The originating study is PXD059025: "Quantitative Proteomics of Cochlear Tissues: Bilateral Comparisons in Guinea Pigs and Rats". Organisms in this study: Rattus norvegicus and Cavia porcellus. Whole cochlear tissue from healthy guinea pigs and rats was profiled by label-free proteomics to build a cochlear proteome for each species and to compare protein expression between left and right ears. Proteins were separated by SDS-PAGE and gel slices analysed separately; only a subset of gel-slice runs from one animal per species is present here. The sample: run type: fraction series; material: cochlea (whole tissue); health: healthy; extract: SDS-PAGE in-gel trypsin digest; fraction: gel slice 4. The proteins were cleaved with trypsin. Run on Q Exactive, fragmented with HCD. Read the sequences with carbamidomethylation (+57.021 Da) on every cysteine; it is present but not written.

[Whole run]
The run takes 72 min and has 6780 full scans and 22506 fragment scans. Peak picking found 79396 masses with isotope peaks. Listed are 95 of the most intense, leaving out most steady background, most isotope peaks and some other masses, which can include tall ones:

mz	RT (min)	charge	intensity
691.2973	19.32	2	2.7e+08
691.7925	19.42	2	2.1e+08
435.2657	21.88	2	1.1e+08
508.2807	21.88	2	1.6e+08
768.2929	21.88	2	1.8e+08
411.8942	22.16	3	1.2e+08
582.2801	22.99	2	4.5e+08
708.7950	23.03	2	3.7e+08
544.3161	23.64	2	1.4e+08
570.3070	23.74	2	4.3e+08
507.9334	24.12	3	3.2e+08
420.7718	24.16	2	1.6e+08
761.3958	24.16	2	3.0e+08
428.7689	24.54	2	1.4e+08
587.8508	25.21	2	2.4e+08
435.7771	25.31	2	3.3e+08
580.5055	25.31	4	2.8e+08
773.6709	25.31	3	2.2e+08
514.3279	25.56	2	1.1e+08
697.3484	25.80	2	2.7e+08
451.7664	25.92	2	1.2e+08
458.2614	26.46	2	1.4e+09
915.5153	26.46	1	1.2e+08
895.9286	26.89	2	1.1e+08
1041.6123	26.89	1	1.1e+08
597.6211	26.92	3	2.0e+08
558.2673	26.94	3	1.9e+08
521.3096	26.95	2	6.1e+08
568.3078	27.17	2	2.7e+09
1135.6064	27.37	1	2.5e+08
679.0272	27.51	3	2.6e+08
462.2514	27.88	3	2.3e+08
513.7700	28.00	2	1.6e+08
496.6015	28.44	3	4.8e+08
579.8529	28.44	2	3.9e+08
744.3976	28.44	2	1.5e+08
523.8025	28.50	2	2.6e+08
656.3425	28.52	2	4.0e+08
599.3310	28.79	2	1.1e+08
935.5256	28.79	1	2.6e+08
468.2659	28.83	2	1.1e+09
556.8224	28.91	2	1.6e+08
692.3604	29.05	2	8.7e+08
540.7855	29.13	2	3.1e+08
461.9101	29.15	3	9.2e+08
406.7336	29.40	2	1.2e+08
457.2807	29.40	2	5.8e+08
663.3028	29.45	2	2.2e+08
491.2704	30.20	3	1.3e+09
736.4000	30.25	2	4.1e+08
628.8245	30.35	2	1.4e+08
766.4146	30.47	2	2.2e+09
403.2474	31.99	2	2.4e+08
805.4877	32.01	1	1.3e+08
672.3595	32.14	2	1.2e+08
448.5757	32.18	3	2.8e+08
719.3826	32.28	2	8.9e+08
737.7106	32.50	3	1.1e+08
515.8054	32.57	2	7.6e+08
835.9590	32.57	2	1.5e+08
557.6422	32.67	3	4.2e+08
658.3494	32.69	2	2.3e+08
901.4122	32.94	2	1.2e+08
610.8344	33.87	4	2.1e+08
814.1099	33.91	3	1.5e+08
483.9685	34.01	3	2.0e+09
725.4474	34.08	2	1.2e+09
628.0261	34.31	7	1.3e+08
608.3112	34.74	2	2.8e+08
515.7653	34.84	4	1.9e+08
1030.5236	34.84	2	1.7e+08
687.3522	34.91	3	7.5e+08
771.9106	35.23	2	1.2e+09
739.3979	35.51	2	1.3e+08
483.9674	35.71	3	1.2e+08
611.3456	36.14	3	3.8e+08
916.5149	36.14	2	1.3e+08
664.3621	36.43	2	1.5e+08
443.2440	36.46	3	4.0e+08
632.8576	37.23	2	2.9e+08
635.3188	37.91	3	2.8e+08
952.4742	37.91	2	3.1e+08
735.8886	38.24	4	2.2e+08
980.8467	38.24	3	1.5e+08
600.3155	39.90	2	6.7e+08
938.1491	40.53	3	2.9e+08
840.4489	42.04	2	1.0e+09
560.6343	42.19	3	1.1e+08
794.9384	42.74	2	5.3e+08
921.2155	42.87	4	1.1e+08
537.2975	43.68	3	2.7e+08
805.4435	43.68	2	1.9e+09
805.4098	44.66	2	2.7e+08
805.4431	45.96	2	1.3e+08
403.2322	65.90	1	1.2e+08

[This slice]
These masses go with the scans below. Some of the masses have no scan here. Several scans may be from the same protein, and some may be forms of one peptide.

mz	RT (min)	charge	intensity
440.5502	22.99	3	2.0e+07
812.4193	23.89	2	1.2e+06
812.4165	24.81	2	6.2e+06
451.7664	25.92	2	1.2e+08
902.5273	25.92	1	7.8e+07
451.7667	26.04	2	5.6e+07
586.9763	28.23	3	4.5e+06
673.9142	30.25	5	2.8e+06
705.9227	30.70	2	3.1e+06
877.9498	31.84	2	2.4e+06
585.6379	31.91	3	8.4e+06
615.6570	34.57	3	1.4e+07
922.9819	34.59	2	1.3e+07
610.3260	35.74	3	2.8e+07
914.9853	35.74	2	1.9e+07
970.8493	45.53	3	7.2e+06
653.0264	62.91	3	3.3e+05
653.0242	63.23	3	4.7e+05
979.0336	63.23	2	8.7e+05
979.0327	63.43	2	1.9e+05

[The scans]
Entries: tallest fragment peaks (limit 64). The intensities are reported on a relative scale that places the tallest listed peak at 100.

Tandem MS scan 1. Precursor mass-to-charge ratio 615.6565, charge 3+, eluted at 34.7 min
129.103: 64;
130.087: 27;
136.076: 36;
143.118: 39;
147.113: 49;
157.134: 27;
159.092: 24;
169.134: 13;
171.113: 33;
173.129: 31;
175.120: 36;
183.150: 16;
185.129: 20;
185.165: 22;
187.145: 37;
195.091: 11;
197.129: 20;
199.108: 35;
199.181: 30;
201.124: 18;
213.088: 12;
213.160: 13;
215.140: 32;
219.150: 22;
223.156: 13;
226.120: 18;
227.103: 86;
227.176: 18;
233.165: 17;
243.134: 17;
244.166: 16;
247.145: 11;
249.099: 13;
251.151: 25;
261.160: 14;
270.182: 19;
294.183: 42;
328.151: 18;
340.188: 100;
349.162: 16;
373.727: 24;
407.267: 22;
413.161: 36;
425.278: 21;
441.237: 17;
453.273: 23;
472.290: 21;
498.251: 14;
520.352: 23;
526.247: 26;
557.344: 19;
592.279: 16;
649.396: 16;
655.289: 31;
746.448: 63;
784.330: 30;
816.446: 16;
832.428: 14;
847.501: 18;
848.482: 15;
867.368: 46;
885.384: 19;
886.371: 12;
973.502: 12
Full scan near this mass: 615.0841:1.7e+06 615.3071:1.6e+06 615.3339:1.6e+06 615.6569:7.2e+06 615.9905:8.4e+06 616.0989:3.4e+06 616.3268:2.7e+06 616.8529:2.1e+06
Peptide: M[Oxidation]QHLEETLTPELIFK
Match probability: 98%
Also possible: -
From: Alpha-1-antiproteinase S (P22325)
Fragment annotation: {"129.103": "y1-H2O", "130.087": "y1-NH3", "147.113": "y1", "294.183": "y2", "328.151": "b5^2+", "340.188": "PEL internal", "349.162": "b3-CH4SO", "373.727": "y6^2+", "407.267": "y3", "413.161": "b3", "441.237": "LTPE internal", "453.273": "PELI internal", "498.251": "a4", "520.352": "y4", "526.247": "b4", "649.396": "y5", "655.289": "b5", "746.448": "y6", "784.330": "b6", "847.501": "y7", "867.368": "b7-H2O", "885.384": "b7"}

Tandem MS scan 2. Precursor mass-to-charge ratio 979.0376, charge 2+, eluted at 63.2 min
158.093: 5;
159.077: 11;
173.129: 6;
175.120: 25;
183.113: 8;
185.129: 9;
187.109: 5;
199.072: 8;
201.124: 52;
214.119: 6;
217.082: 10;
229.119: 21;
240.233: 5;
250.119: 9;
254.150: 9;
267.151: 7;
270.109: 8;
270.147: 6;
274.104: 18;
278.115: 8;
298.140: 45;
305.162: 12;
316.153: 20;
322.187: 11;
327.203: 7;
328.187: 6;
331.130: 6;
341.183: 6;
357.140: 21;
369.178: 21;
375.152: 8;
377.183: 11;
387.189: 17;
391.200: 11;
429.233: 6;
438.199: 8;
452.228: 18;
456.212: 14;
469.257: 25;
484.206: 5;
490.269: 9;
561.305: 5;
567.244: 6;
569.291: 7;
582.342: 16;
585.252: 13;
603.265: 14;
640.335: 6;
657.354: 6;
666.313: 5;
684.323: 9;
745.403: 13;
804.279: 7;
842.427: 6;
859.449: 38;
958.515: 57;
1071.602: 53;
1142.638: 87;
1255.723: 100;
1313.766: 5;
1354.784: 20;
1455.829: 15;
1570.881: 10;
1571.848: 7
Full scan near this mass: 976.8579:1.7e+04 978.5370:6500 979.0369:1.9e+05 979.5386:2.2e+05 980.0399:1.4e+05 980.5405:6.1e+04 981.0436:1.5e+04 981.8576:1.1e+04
Peptide: DLSADTVLALVNYIFFR
Match probability: 99%
Also possible: -
From: Alpha-1-antiproteinase S (P22325)
Fragment annotation: {"158.093": "y1-NH3", "159.077": "SA internal", "175.120": "y1", "185.129": "LA internal", "199.072": "DT-H2O internal", "201.124": "a2", "214.119": "VN internal", "217.082": "DT internal", "229.119": "b2", "250.119": "NY-CO internal", "274.104": "SAD internal", "278.115": "NY internal", "298.140": "b3-H2O", "305.162": "y2-NH3", "316.153": "b3", "322.187": "y2", "327.203": "LVN internal", "369.178": "b4-H2O", "375.152": "SADT internal", "377.183": "VNY internal", "387.189": "b4", "391.200": "NYI internal", "429.233": "DTVL internal", "452.228": "y3-NH3", "469.257": "y3", "484.206": "b5-H2O", "490.269": "LVNY internal", "582.342": "y4", "585.252": "b6-H2O", "603.265": "b6", "684.323": "b7-H2O", "745.403": "y5", "842.427": "y6-NH3", "859.449": "y6", "958.515": "y7", "1071.602": "y8", "1142.638": "y9", "1255.723": "y10", "1354.784": "y11", "1455.829": "y12", "1570.881": "y13"}

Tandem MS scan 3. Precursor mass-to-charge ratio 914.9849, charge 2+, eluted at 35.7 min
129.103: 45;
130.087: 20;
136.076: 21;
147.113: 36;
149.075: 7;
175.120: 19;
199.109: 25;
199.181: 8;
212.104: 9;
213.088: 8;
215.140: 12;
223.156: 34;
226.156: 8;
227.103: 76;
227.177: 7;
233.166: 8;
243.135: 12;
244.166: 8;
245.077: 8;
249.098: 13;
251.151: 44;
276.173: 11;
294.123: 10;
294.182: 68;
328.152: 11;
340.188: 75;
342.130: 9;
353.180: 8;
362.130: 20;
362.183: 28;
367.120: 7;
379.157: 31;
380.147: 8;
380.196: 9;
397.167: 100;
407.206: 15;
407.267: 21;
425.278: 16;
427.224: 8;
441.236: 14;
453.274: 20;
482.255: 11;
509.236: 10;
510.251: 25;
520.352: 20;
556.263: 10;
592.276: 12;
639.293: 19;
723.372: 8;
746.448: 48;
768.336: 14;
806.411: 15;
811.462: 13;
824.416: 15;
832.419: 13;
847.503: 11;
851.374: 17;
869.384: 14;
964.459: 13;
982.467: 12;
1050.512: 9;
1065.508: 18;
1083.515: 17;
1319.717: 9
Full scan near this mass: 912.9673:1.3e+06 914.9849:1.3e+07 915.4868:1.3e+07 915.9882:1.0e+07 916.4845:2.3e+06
Relative to scan 1, this peptide measures about 15.99 Da lighter. Recurring here: scan 1's y1, y2, y3, y4, y6 and y7. Shifted by that mass: that scan's b3 to 397.167, b4 to 510.251, b5 to 639.293, b6 to 768.336, b7 to 869.384.
Peptide: MQHLEETLTPELIFK
Match probability: 99%
Also possible: -
From: Alpha-1-antiproteinase S (P22325)
Fragment annotation: {"129.103": "y1-H2O", "130.087": "y1-NH3", "147.113": "y1", "199.109": "TP internal", "199.181": "LI-CO internal", "215.140": "TL internal", "223.156": "HL-CO internal", "227.103": "PE internal", "227.177": "LI internal", "243.135": "LE internal", "251.151": "HL internal", "276.173": "y2-H2O", "294.182": "y2", "328.152": "TPE internal", "340.188": "PEL internal", "362.183": "HLE-H2O internal", "379.157": "b3-H2O", "380.196": "HLE internal", "397.167": "b3", "407.267": "y3", "441.236": "LTPE internal", "453.274": "PELI internal", "482.255": "a4", "509.236": "HLEE internal", "510.251": "b4", "520.352": "y4", "639.293": "b5", "746.448": "y6", "768.336": "b6", "847.503": "y7", "851.374": "b7-H2O", "869.384": "b7", "964.459": "b8-H2O", "982.467": "b8", "1065.508": "b9-H2O", "1083.515": "b9", "1319.717": "y11"}

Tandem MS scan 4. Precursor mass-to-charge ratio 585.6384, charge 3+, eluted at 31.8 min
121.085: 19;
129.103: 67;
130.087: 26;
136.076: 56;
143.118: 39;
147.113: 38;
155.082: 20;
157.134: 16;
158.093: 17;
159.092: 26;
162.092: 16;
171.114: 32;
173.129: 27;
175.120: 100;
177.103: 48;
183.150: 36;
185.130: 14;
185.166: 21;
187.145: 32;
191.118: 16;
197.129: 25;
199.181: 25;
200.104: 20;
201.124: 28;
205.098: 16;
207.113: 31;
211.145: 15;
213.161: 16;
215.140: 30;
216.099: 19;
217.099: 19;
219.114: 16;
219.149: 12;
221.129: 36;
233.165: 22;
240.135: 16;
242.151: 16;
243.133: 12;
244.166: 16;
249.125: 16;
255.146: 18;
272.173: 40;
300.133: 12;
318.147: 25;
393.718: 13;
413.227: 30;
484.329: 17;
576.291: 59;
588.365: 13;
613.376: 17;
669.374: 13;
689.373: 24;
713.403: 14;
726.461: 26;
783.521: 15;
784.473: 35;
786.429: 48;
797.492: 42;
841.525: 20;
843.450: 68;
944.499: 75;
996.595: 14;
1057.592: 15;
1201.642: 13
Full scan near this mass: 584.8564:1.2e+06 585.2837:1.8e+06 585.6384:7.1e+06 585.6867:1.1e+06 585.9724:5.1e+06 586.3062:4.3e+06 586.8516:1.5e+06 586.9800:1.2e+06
Peptide: FSTFAGSITGPIYTHR
Match probability: 99%
Also possible: -
From: Neurofilament medium polypeptide (Nefm, A0A286XPP2)
Fragment annotation: {"136.076": "Y immonium", "158.093": "y1-NH3", "175.120": "y1", "216.099": "AGS internal", "217.099": "b2-H2O", "318.147": "b3-H2O", "393.718": "y6^2+", "413.227": "y3", "576.291": "y4", "689.373": "y5", "786.429": "y6", "843.450": "y7", "944.499": "y8", "1057.592": "y9", "1201.642": "y11"}

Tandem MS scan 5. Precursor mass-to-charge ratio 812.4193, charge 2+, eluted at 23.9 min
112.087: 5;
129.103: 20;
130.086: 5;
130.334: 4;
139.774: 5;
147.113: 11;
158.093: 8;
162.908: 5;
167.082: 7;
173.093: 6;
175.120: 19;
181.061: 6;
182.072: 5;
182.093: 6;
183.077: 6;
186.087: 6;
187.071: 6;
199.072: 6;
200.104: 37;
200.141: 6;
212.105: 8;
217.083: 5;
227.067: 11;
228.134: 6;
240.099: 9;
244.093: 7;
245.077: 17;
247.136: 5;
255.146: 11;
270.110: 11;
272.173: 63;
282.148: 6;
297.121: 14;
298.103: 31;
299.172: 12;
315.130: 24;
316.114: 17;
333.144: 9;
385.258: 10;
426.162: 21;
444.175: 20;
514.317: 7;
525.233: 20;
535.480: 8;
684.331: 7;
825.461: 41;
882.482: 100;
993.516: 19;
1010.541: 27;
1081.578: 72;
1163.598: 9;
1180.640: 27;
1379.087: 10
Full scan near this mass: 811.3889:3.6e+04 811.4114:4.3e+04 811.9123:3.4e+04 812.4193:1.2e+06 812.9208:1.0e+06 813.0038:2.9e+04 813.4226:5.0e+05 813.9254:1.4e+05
Peptide: EDAQVAQGPSQQIPR
Match probability: 99%
Also possible: -
From: Alpha-1-antiproteinase S (P22325)
Fragment annotation: {"112.087": "R-NH3 immonium", "158.093": "y1-NH3", "175.120": "y1", "186.087": "QG internal", "187.071": "DA internal", "200.104": "AQ internal", "200.141": "QV-CO internal", "217.083": "a2", "227.067": "b2-H2O", "228.134": "QV internal", "245.077": "b2", "255.146": "y2-NH3", "272.173": "y2", "298.103": "b3-H2O", "299.172": "AQV internal", "315.130": "DAQ internal", "316.114": "b3", "385.258": "y3", "426.162": "b4-H2O", "444.175": "b4", "525.233": "b5-H2O", "825.461": "y7", "882.482": "y8", "993.516": "y9-NH3", "1010.541": "y9", "1081.578": "y10", "1180.640": "y11"}

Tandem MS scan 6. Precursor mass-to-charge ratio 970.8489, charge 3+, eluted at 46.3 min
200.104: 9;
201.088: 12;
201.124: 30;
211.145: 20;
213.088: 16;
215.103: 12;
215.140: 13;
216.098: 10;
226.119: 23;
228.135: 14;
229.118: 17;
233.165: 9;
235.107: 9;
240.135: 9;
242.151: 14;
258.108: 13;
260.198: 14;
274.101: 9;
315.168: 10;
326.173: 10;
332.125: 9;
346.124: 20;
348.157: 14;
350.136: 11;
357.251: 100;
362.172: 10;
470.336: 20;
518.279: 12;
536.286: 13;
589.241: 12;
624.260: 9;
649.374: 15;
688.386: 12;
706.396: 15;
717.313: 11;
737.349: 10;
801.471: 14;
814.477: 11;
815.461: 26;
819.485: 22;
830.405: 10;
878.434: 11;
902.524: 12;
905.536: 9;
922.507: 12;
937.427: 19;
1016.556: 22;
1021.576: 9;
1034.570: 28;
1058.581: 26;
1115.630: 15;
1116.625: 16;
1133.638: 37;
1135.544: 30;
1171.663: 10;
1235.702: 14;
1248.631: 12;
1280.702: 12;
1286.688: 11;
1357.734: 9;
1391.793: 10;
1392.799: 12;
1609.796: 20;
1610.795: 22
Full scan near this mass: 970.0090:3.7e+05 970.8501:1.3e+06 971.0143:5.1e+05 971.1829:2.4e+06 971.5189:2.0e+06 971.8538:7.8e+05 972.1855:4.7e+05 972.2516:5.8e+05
Peptide: EVLGHLGITNVFSDAADLSGVTEDIPLK
Match probability: 99%
Also possible: -
From: Alpha-1-antiproteinase S (P22325)
Fragment annotation: {"201.124": "a2", "211.145": "IP internal", "215.140": "IT internal", "216.098": "TN internal", "229.118": "b2", "235.107": "FS internal", "258.108": "DAA internal", "260.198": "y2", "315.168": "TNV internal", "326.173": "DIP internal", "332.125": "FSD-H2O internal", "346.124": "TED internal", "350.136": "FSD internal", "357.251": "y3", "470.336": "y4", "518.279": "b5-H2O", "536.286": "b5", "649.374": "b6", "688.386": "b7-H2O", "706.396": "b7", "801.471": "b8-H2O", "815.461": "y7", "819.485": "b8", "902.524": "b9-H2O", "1016.556": "b10-H2O", "1034.570": "b10", "1058.581": "y10", "1115.630": "b11-H2O", "1116.625": "b11-NH3", "1133.638": "b11", "1171.663": "y11", "1280.702": "b12", "1286.688": "y12", "1357.734": "y13"}

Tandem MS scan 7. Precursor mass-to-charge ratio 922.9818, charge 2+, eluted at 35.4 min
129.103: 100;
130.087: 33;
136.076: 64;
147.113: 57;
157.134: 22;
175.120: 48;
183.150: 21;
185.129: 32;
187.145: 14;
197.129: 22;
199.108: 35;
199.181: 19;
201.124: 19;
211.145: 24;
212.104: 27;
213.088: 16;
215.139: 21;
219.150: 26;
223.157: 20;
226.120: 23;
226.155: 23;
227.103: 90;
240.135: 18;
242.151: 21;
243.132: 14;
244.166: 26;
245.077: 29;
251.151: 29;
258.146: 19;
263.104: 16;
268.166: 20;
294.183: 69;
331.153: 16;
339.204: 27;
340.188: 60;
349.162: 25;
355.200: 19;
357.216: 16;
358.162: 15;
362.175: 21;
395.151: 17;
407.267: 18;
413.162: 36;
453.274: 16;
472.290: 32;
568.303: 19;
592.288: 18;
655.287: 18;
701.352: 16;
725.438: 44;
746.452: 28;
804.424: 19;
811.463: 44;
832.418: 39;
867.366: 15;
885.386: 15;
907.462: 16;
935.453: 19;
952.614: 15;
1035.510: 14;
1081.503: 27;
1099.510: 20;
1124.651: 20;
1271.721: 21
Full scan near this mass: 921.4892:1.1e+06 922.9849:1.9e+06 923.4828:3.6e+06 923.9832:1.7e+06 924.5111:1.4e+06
The same neutral mass as scan 1, in a different charge state. Shared peaks include scan 1's b3, b5, b7, y1, y2, y3 and y6.
Peptide: M[Oxidation]QHLEETLTPELIFK
Match probability: 98%
Also possible: -
From: Alpha-1-antiproteinase S (P22325)
Fragment annotation: {"129.103": "y1-H2O", "130.087": "y1-NH3", "147.113": "y1", "212.104": "b2-CH4SO", "294.183": "y2", "340.188": "PEL internal", "349.162": "b3-CH4SO", "395.151": "b3-H2O", "407.267": "y3", "413.162": "b3", "453.274": "PELI internal", "655.287": "b5", "746.452": "y6", "867.366": "b7-H2O", "885.386": "b7", "1035.510": "b9-CH4SO", "1081.503": "b9-H2O", "1099.510": "b9"}

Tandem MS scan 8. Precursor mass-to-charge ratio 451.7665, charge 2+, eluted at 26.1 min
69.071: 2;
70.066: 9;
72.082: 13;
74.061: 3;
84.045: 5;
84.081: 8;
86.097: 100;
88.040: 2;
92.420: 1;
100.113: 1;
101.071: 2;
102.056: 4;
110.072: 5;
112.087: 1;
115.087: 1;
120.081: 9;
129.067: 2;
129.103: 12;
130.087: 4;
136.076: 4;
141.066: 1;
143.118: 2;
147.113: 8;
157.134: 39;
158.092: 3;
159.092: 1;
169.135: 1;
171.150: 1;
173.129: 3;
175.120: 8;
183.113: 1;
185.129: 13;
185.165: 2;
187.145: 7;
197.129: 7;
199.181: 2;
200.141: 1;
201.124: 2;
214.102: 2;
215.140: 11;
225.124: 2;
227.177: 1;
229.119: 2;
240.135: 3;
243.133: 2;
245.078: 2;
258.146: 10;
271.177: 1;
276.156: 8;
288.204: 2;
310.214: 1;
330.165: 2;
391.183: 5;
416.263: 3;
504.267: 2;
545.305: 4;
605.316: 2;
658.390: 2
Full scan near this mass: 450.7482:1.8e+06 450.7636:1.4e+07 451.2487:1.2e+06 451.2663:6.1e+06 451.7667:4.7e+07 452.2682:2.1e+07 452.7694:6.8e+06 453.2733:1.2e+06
Peptide: ALLTIDEK
Match probability: 99%
Also possible: -
From: Alpha-1-antiproteinase S (P22325)
Fragment annotation: {"74.061": "T immonium", "84.045": "E-H2O immonium", "84.081": "K-NH3 immonium", "86.097": "L/I immonium", "88.040": "D immonium", "102.056": "E immonium", "129.103": "y1-H2O", "130.087": "y1-NH3", "147.113": "y1", "157.134": "a2", "185.129": "b2", "187.145": "LT-CO internal", "197.129": "LT-H2O internal", "199.181": "LL-CO internal", "201.124": "ID-CO internal", "215.140": "LT internal", "227.177": "LL internal", "229.119": "ID internal", "245.078": "DE internal", "258.146": "y2-H2O", "276.156": "y2", "330.165": "TID internal", "391.183": "y3", "504.267": "y4", "605.316": "y5"}

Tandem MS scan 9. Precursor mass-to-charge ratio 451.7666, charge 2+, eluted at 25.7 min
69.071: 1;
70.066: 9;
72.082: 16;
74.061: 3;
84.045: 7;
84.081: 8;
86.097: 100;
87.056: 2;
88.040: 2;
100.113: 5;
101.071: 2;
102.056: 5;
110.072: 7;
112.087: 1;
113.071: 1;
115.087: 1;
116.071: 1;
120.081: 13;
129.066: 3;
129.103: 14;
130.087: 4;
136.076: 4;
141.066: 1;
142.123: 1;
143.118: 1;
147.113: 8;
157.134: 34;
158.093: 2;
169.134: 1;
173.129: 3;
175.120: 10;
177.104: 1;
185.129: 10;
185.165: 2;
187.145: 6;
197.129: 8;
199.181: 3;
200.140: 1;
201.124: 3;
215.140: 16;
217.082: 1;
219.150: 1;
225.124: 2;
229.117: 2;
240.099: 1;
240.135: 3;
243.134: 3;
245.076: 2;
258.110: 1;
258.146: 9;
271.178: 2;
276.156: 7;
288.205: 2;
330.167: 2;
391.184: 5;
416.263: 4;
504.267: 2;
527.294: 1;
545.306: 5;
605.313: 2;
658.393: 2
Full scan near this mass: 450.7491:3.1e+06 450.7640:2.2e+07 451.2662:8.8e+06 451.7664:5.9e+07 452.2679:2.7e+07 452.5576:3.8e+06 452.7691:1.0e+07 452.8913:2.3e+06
The same precursor as scan 8 and at about the same time. The peaks in common include scan 8's b2, y1, y2, y3, y4 and y5.
Peptide: ALLTIDEK
Match probability: 99%
Also possible: -
From: Alpha-1-antiproteinase S (P22325)
Fragment annotation: {"74.061": "T immonium", "84.045": "E-H2O immonium", "84.081": "K-NH3 immonium", "86.097": "L/I immonium", "88.040": "D immonium", "102.056": "E immonium", "129.103": "y1-H2O", "130.087": "y1-NH3", "147.113": "y1", "157.134": "a2", "185.129": "b2", "187.145": "LT-CO internal", "197.129": "LT-H2O internal", "201.124": "ID-CO internal", "215.140": "LT internal", "217.082": "DE-CO internal", "229.117": "ID internal", "245.076": "DE internal", "258.146": "y2-H2O", "276.156": "y2", "330.167": "TID internal", "391.184": "y3", "504.267": "y4", "605.313": "y5"}

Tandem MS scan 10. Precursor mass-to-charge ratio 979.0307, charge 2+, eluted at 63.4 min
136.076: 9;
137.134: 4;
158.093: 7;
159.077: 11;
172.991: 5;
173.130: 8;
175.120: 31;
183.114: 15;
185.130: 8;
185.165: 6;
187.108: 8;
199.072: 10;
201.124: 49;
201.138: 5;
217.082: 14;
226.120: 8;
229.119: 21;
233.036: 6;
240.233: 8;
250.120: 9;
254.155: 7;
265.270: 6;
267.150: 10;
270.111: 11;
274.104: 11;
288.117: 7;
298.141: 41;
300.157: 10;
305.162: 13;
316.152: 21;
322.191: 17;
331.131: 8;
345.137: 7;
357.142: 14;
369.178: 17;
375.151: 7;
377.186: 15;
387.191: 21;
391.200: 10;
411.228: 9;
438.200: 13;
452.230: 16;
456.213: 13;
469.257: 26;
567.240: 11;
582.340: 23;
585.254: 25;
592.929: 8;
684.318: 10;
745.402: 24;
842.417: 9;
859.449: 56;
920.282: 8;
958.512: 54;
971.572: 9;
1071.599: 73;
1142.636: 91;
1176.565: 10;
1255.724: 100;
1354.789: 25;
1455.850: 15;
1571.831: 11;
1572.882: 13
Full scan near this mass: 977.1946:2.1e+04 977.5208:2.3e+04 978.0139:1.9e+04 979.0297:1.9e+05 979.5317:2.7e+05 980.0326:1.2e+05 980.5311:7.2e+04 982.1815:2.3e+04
The same precursor as scan 2 and at about the same time. The peaks in common include scan 2's y5, y6, y7, y8, y9, y10, y11 and y12.
Peptide: DLSADTVLALVNYIFFR
Match probability: 99%
Also possible: -
From: Alpha-1-antiproteinase S (P22325)
Fragment annotation: {"136.076": "Y immonium", "158.093": "y1-NH3", "159.077": "SA internal", "175.120": "y1", "185.130": "LA internal", "199.072": "DT-H2O internal", "201.124": "a2", "217.082": "DT internal", "229.119": "b2", "270.111": "ADT-H2O internal", "274.104": "SAD internal", "288.117": "ADT internal", "298.141": "b3-H2O", "305.162": "y2-NH3", "316.152": "b3", "322.191": "y2", "369.178": "b4-H2O", "375.151": "SADT internal", "377.186": "VNY internal", "387.191": "b4", "391.200": "NYI internal", "452.230": "y3-NH3", "469.257": "y3", "582.340": "y4", "585.254": "b6-H2O", "684.318": "b7-H2O", "745.402": "y5", "842.417": "y6-NH3", "859.449": "y6", "958.512": "y7", "1071.599": "y8", "1142.636": "y9", "1255.724": "y10", "1354.789": "y11", "1455.850": "y12"}

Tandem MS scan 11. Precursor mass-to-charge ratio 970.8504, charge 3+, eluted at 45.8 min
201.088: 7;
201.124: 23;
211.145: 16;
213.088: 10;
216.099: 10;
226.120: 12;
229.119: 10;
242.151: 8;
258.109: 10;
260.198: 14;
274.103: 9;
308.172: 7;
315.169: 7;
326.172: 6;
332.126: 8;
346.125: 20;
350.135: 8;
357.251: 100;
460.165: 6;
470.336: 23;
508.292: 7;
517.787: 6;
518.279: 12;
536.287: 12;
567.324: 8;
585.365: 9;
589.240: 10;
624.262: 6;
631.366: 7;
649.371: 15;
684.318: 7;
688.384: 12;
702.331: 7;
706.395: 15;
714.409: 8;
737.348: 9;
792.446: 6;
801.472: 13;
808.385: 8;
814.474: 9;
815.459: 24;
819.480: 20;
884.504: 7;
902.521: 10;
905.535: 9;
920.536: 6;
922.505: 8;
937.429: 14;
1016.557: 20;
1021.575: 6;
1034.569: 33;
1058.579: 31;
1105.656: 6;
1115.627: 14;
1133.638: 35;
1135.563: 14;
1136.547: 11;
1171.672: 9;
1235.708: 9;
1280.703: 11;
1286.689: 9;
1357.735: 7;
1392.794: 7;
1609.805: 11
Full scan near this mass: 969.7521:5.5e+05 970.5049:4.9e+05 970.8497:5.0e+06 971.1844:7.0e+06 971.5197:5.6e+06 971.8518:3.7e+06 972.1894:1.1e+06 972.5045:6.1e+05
Same precursor as scan 6. Shared peaks include scan 6's y2, y3, y4, y7, y10, y11, y12 and y13.
Peptide: EVLGHLGITNVFSDAADLSGVTEDIPLK
Match probability: 99%
Also possible: -
From: Alpha-1-antiproteinase S (P22325)
Fragment annotation: {"201.124": "a2", "211.145": "IP internal", "216.099": "TN internal", "229.119": "b2", "258.109": "DAA internal", "260.198": "y2", "274.103": "SDA internal", "308.172": "LGH internal", "315.169": "TNV internal", "326.172": "DIP internal", "332.126": "FSD-H2O internal", "346.125": "TED internal", "350.135": "FSD internal", "357.251": "y3", "470.336": "y4", "508.292": "a5", "517.787": "b10^2+", "518.279": "b5-H2O", "536.287": "b5", "567.324": "b11^2+", "585.365": "y5", "631.366": "b6-H2O", "649.371": "b6", "688.384": "b7-H2O", "706.395": "b7", "714.409": "y6", "801.472": "b8-H2O", "815.459": "y7", "819.480": "b8", "902.521": "b9-H2O", "920.536": "b9", "1016.557": "b10-H2O", "1034.569": "b10", "1058.579": "y10", "1115.627": "b11-H2O", "1133.638": "b11", "1171.672": "y11", "1280.703": "b12", "1286.689": "y12", "1357.735": "y13"}

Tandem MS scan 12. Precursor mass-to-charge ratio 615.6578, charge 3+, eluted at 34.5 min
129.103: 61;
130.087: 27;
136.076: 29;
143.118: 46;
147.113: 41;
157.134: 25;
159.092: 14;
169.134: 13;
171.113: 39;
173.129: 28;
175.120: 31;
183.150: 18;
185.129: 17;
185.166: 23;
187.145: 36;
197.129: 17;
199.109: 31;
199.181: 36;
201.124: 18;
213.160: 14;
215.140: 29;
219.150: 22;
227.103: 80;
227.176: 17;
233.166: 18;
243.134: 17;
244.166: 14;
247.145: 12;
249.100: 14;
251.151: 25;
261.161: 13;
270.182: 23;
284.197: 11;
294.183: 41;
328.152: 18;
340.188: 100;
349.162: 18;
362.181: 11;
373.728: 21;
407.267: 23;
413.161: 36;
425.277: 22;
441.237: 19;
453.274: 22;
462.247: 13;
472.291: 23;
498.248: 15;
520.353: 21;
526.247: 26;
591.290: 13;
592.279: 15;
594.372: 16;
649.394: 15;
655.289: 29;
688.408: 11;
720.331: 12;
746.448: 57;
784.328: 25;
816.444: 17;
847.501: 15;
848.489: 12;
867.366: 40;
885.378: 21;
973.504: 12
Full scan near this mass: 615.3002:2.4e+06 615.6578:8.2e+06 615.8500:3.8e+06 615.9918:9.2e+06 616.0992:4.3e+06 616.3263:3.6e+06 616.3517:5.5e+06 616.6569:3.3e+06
The same neutral mass as scan 7, at another charge. The peaks in common include scan 7's b3, b5, b7, y1, y2, y3 and y6.
Peptide: M[Oxidation]QHLEETLTPELIFK
Match probability: 98%
Also possible: -
From: Alpha-1-antiproteinase S (P22325)
Fragment annotation: {"129.103": "y1-H2O", "130.087": "y1-NH3", "147.113": "y1", "294.183": "y2", "328.152": "b5^2+", "340.188": "PEL internal", "349.162": "b3-CH4SO", "373.728": "y6^2+", "407.267": "y3", "413.161": "b3", "441.237": "LTPE internal", "453.274": "PELI internal", "462.247": "b4-CH4SO", "498.248": "a4", "520.353": "y4", "526.247": "b4", "591.290": "b5-CH4SO", "649.394": "y5", "655.289": "b5", "720.331": "b6-CH4SO", "746.448": "y6", "784.328": "b6", "847.501": "y7", "867.366": "b7-H2O", "885.378": "b7"}

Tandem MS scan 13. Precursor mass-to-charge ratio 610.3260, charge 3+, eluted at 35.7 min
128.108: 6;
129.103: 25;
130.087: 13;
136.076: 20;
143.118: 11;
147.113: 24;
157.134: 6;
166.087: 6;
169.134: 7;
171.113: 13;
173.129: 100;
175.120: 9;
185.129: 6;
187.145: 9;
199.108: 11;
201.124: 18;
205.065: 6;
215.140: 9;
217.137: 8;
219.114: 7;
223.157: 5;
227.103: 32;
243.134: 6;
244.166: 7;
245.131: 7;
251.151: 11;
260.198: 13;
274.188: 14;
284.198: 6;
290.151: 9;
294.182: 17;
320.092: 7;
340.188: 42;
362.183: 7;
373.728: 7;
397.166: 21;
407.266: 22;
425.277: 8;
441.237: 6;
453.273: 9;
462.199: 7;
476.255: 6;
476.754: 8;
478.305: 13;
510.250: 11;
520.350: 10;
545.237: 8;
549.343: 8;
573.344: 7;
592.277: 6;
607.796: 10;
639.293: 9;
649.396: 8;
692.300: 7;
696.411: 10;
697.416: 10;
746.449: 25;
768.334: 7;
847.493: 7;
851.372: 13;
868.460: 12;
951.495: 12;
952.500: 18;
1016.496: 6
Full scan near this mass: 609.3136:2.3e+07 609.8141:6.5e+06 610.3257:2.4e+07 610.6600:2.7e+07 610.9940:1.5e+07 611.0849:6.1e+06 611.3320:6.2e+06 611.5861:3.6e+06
The same neutral mass as scan 3, in a different charge state and at about the same time. The peaks in common include scan 3's b5, b6, y1, y2, y3, y4, y6 and y7.
Peptide: MQHLEETLTPELIFK
Match probability: 99%
Also possible: -
From: Alpha-1-antiproteinase S (P22325)
Fragment annotation: {"129.103": "y1-H2O", "130.087": "y1-NH3", "147.113": "y1", "294.182": "y2", "340.188": "PEL internal", "373.728": "y6^2+", "397.166": "b3", "407.266": "y3", "441.237": "LTPE internal", "453.273": "PELI internal", "510.250": "b4", "520.350": "y4", "639.293": "b5", "649.396": "y5", "746.449": "y6", "768.334": "b6", "847.493": "y7", "851.372": "b7-H2O"}

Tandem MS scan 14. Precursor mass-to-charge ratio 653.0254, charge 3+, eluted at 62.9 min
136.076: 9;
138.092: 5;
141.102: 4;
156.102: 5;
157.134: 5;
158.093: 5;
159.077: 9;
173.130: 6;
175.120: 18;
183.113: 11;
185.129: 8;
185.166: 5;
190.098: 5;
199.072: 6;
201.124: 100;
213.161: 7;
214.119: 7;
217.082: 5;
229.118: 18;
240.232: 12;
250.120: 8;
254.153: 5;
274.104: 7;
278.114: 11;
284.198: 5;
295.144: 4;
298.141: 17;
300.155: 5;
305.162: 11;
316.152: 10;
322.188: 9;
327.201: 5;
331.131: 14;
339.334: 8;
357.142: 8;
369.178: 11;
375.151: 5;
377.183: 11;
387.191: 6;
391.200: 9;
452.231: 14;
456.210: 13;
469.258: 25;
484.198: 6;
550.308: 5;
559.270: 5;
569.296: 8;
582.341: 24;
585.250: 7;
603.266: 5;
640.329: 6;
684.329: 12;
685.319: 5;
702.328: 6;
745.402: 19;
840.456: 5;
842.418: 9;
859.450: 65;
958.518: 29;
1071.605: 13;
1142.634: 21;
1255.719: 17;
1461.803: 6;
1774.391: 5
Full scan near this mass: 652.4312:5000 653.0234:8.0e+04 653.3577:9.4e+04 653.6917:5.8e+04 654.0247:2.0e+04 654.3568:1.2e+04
The same neutral mass as scan 2, at another charge and at about the same time. The peaks in common include scan 2's y3, y4, y5, y6, y7, y8, y9 and y10.
Peptide: DLSADTVLALVNYIFFR
Match probability: 99%
Also possible: -
From: Alpha-1-antiproteinase S (P22325)
Fragment annotation: {"136.076": "Y immonium", "157.134": "LA-CO internal", "158.093": "y1-NH3", "159.077": "SA internal", "175.120": "y1", "185.129": "LA internal", "185.166": "VL-CO internal", "199.072": "DT-H2O internal", "201.124": "a2", "213.161": "VL internal", "214.119": "VN internal", "217.082": "DT internal", "229.118": "b2", "250.120": "NY-CO internal", "274.104": "SAD internal", "278.114": "NY internal", "284.198": "VLA internal", "295.144": "FF internal", "298.141": "b3-H2O", "305.162": "y2-NH3", "316.152": "b3", "322.188": "y2", "327.201": "LVN internal", "369.178": "b4-H2O", "375.151": "SADT internal", "377.183": "VNY internal", "387.191": "b4", "391.200": "NYI internal", "452.231": "y3-NH3", "469.258": "y3", "484.198": "b5-H2O", "582.341": "y4", "585.250": "b6-H2O", "603.266": "b6", "684.329": "b7-H2O", "702.328": "b7", "745.402": "y5", "842.418": "y6-NH3", "859.450": "y6", "958.518": "y7", "1071.605": "y8", "1142.634": "y9", "1255.719": "y10"}

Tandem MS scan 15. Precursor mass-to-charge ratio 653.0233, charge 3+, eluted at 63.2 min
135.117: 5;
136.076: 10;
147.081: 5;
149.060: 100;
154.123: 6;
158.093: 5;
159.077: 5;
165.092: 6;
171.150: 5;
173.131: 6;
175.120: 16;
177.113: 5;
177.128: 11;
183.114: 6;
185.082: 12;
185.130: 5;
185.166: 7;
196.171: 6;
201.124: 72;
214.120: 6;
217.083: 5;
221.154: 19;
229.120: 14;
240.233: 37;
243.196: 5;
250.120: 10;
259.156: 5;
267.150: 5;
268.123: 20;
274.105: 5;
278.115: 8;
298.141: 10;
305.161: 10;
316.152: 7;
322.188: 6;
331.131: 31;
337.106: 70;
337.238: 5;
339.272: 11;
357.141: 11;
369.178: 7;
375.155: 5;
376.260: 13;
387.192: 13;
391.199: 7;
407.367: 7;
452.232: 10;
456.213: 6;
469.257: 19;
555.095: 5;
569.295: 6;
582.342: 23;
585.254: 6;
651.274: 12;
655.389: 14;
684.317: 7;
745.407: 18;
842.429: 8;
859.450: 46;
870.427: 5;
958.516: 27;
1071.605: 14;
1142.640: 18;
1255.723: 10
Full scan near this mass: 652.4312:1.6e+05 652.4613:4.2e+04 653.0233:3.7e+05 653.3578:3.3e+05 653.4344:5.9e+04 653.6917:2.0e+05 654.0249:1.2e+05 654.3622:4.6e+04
Same neutral mass as scan 10, in a different charge state and at about the same time. The peaks in common include scan 10's y3, y4, y5, y6, y7, y8, y9 and y10.
Peptide: DLSADTVLALVNYIFFR
Match probability: 99%
Also possible: -
From: Alpha-1-antiproteinase S (P22325)
Fragment annotation: {"136.076": "Y immonium", "158.093": "y1-NH3", "159.077": "SA internal", "175.120": "y1", "185.130": "LA internal", "201.124": "a2", "214.120": "VN internal", "217.083": "DT internal", "229.120": "b2", "250.120": "NY-CO internal", "274.105": "SAD internal", "278.115": "NY internal", "298.141": "b3-H2O", "305.161": "y2-NH3", "316.152": "b3", "322.188": "y2", "369.178": "b4-H2O", "375.155": "SADT internal", "387.192": "b4", "391.199": "NYI internal", "452.232": "y3-NH3", "469.257": "y3", "582.342": "y4", "585.254": "b6-H2O", "684.317": "b7-H2O", "745.407": "y5", "842.429": "y6-NH3", "859.450": "y6", "958.516": "y7", "1071.605": "y8", "1142.640": "y9", "1255.723": "y10"}

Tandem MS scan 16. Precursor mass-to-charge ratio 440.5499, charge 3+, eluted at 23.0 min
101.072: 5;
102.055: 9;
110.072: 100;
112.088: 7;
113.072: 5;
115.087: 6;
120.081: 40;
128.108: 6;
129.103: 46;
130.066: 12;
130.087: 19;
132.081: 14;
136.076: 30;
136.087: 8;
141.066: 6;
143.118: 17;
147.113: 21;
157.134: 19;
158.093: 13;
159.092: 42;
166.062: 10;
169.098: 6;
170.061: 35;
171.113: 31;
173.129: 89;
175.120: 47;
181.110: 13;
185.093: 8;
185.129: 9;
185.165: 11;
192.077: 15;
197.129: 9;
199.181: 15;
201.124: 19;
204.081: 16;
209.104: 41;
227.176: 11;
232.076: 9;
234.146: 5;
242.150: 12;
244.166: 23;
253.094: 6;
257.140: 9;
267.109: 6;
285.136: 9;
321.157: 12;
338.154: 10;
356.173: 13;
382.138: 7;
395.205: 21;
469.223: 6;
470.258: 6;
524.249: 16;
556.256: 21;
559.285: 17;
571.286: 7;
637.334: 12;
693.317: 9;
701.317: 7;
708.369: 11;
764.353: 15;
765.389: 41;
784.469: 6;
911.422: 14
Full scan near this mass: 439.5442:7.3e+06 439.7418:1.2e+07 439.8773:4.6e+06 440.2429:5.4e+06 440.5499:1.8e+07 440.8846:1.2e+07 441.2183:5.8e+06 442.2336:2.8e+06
Peptide: SLAHFAHSMYR
Match probability: 99%
Also possible: -
From: Alpha-1-antiproteinase S (P22325)
Fragment annotation: {"110.072": "H immonium", "112.088": "R-NH3 immonium", "120.081": "F immonium", "136.076": "Y immonium", "158.093": "y1-NH3", "173.129": "a2", "175.120": "y1", "201.124": "b2", "244.166": "a3", "321.157": "y2-NH3", "338.154": "y5-H2O^2+", "356.173": "AHF internal", "469.223": "y3", "556.256": "y4", "693.317": "y5", "764.353": "y6", "911.422": "y7"}

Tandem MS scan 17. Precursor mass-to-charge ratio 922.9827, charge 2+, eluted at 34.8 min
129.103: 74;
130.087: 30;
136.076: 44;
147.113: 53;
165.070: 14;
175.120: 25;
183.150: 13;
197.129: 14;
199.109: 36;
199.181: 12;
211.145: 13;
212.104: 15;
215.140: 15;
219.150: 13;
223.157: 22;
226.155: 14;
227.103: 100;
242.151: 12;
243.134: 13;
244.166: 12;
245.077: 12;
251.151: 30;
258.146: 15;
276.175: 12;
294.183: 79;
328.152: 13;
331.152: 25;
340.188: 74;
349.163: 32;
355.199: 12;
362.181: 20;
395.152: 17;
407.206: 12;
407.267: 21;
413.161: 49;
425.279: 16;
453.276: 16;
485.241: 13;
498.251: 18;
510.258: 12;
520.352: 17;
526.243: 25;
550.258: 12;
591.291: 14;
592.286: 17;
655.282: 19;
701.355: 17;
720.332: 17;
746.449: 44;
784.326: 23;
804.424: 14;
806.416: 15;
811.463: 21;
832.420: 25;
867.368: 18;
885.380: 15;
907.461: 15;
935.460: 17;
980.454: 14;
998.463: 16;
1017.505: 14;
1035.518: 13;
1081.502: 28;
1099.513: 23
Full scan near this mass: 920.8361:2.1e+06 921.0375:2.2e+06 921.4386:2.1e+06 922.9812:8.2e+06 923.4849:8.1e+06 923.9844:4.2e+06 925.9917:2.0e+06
Same neutral mass as scan 12, at another charge and at about the same time. Shared peaks include scan 12's b5, b6, b7, y1, y2, y3, y4 and y6.
Peptide: M[Oxidation]QHLEETLTPELIFK
Match probability: 98%
Also possible: -
From: Alpha-1-antiproteinase S (P22325)
Fragment annotation: {"129.103": "y1-H2O", "130.087": "y1-NH3", "147.113": "y1", "212.104": "b2-CH4SO", "294.183": "y2", "328.152": "TPE internal", "340.188": "PEL internal", "349.163": "b3-CH4SO", "395.152": "b3-H2O", "407.267": "y3", "413.161": "b3", "498.251": "a4", "520.352": "y4", "526.243": "b4", "550.258": "b9^2+", "591.291": "b5-CH4SO", "655.282": "b5", "720.332": "b6-CH4SO", "746.449": "y6", "784.326": "b6", "867.368": "b7-H2O", "885.380": "b7", "980.454": "b8-H2O", "998.463": "b8", "1035.518": "b9-CH4SO", "1081.502": "b9-H2O", "1099.513": "b9"}

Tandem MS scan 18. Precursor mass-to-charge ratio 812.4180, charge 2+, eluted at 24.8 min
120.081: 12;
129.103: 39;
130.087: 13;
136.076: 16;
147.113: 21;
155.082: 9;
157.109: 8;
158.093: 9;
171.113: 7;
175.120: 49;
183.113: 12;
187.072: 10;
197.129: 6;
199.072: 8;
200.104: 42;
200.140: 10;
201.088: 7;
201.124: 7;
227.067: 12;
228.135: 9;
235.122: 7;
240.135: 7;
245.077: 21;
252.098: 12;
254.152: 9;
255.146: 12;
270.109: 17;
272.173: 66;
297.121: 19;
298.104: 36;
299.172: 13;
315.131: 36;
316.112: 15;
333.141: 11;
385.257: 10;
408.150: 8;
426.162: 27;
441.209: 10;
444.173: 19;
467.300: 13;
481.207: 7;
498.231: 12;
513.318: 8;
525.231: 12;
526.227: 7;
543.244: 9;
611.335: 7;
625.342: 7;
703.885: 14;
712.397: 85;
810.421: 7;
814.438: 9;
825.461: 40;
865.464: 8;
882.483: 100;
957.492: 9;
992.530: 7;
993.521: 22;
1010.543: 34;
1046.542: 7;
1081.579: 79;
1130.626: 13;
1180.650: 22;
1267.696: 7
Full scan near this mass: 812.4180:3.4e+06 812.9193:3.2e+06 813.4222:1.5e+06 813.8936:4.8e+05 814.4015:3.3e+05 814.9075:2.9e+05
The same precursor as scan 5. Shared peaks include scan 5's y1, y2, y3, y7, y8, y9, y10 and y11.
Peptide: EDAQVAQGPSQQIPR
Match probability: 99%
Also possible: -
From: Alpha-1-antiproteinase S (P22325)
Fragment annotation: {"155.082": "GP internal", "157.109": "y1-H2O", "158.093": "y1-NH3", "171.113": "VA internal", "175.120": "y1", "187.072": "DA internal", "200.104": "AQ internal", "200.140": "QV-CO internal", "227.067": "b2-H2O", "228.135": "QV internal", "245.077": "b2", "255.146": "y2-NH3", "272.173": "y2", "298.104": "b3-H2O", "299.172": "AQV internal", "315.131": "DAQ internal", "316.112": "b3", "385.257": "y3", "426.162": "b4-H2O", "441.209": "PSQQ internal", "444.173": "b4", "513.318": "y4", "525.231": "b5-H2O", "543.244": "b5", "825.461": "y7", "865.464": "y8-NH3", "882.483": "y8", "992.530": "y9-H2O", "993.521": "y9-NH3", "1010.543": "y9", "1081.579": "y10", "1180.650": "y11"}

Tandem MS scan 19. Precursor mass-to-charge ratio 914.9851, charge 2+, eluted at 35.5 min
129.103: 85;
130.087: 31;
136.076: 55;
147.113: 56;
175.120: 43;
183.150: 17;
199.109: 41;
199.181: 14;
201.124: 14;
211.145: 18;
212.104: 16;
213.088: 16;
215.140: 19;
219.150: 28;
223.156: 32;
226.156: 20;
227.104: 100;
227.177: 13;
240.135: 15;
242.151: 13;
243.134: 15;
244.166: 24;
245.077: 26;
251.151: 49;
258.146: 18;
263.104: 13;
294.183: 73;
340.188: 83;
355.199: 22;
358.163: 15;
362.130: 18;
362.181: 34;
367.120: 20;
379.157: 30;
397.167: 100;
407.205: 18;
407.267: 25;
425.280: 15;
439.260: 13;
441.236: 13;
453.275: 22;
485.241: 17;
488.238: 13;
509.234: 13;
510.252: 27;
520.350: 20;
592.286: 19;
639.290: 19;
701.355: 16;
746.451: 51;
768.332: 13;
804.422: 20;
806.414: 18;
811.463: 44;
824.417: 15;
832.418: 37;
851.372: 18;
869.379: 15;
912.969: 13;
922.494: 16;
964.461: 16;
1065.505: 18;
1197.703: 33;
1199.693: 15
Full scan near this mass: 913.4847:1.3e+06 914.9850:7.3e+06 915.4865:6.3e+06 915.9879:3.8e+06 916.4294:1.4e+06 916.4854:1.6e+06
Same precursor as scan 3 and at about the same time. Shared peaks include that scan's b5, b6, b7, y1, y2, y3, y4 and y6.
Peptide: MQHLEETLTPELIFK
Match probability: 99%
Also possible: -
From: Alpha-1-antiproteinase S (P22325)
Fragment annotation: {"129.103": "y1-H2O", "130.087": "y1-NH3", "147.113": "y1", "294.183": "y2", "340.188": "PEL internal", "379.157": "b3-H2O", "397.167": "b3", "407.267": "y3", "441.236": "LTPE internal", "453.275": "PELI internal", "509.234": "HLEE internal", "510.252": "b4", "520.350": "y4", "639.290": "b5", "746.451": "y6", "768.332": "b6", "851.372": "b7-H2O", "869.379": "b7", "964.461": "b8-H2O", "1065.505": "b9-H2O"}

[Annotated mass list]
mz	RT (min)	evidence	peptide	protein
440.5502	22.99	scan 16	SLAHFAHSMYR	Alpha-1-antiproteinase S (P22325)
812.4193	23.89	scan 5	EDAQVAQGPSQQIPR	Alpha-1-antiproteinase S (P22325)
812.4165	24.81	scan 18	EDAQVAQGPSQQIPR	Alpha-1-antiproteinase S (P22325)
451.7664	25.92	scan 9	ALLTIDEK	Alpha-1-antiproteinase S (P22325)
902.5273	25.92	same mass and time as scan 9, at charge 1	ALLTIDEK	Alpha-1-antiproteinase S (P22325)
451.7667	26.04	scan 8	ALLTIDEK	Alpha-1-antiproteinase S (P22325)
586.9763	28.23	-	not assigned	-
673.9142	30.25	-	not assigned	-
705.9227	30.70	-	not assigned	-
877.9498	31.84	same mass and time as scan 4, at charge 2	FSTFAGSITGPIYTHR	Nefm
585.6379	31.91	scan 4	FSTFAGSITGPIYTHR	Nefm
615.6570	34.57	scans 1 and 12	M[Oxidation]QHLEETLTPELIFK	Alpha-1-antiproteinase S (P22325)
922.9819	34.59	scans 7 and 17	M[Oxidation]QHLEETLTPELIFK	Alpha-1-antiproteinase S (P22325)
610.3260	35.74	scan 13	MQHLEETLTPELIFK	Alpha-1-antiproteinase S (P22325)
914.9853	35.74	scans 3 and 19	MQHLEETLTPELIFK	Alpha-1-antiproteinase S (P22325)
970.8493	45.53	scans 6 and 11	EVLGHLGITNVFSDAADLSGVTEDIPLK	Alpha-1-antiproteinase S (P22325)
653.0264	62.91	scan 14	DLSADTVLALVNYIFFR	Alpha-1-antiproteinase S (P22325)
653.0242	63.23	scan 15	DLSADTVLALVNYIFFR	Alpha-1-antiproteinase S (P22325)
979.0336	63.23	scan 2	DLSADTVLALVNYIFFR	Alpha-1-antiproteinase S (P22325)
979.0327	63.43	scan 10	DLSADTVLALVNYIFFR	Alpha-1-antiproteinase S (P22325)

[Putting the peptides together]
- Scans 1, 2, 3, 5, 6, 7, 8, 9, 10, 11, 12, 13, 14, 15, 16, 17, 18 and 19: 6 peptides of Alpha-1-antiproteinase S (P22325). These scans cover residues 25-50, 186-202, 271-285, 312-339 and 347-354 of its 405 residues.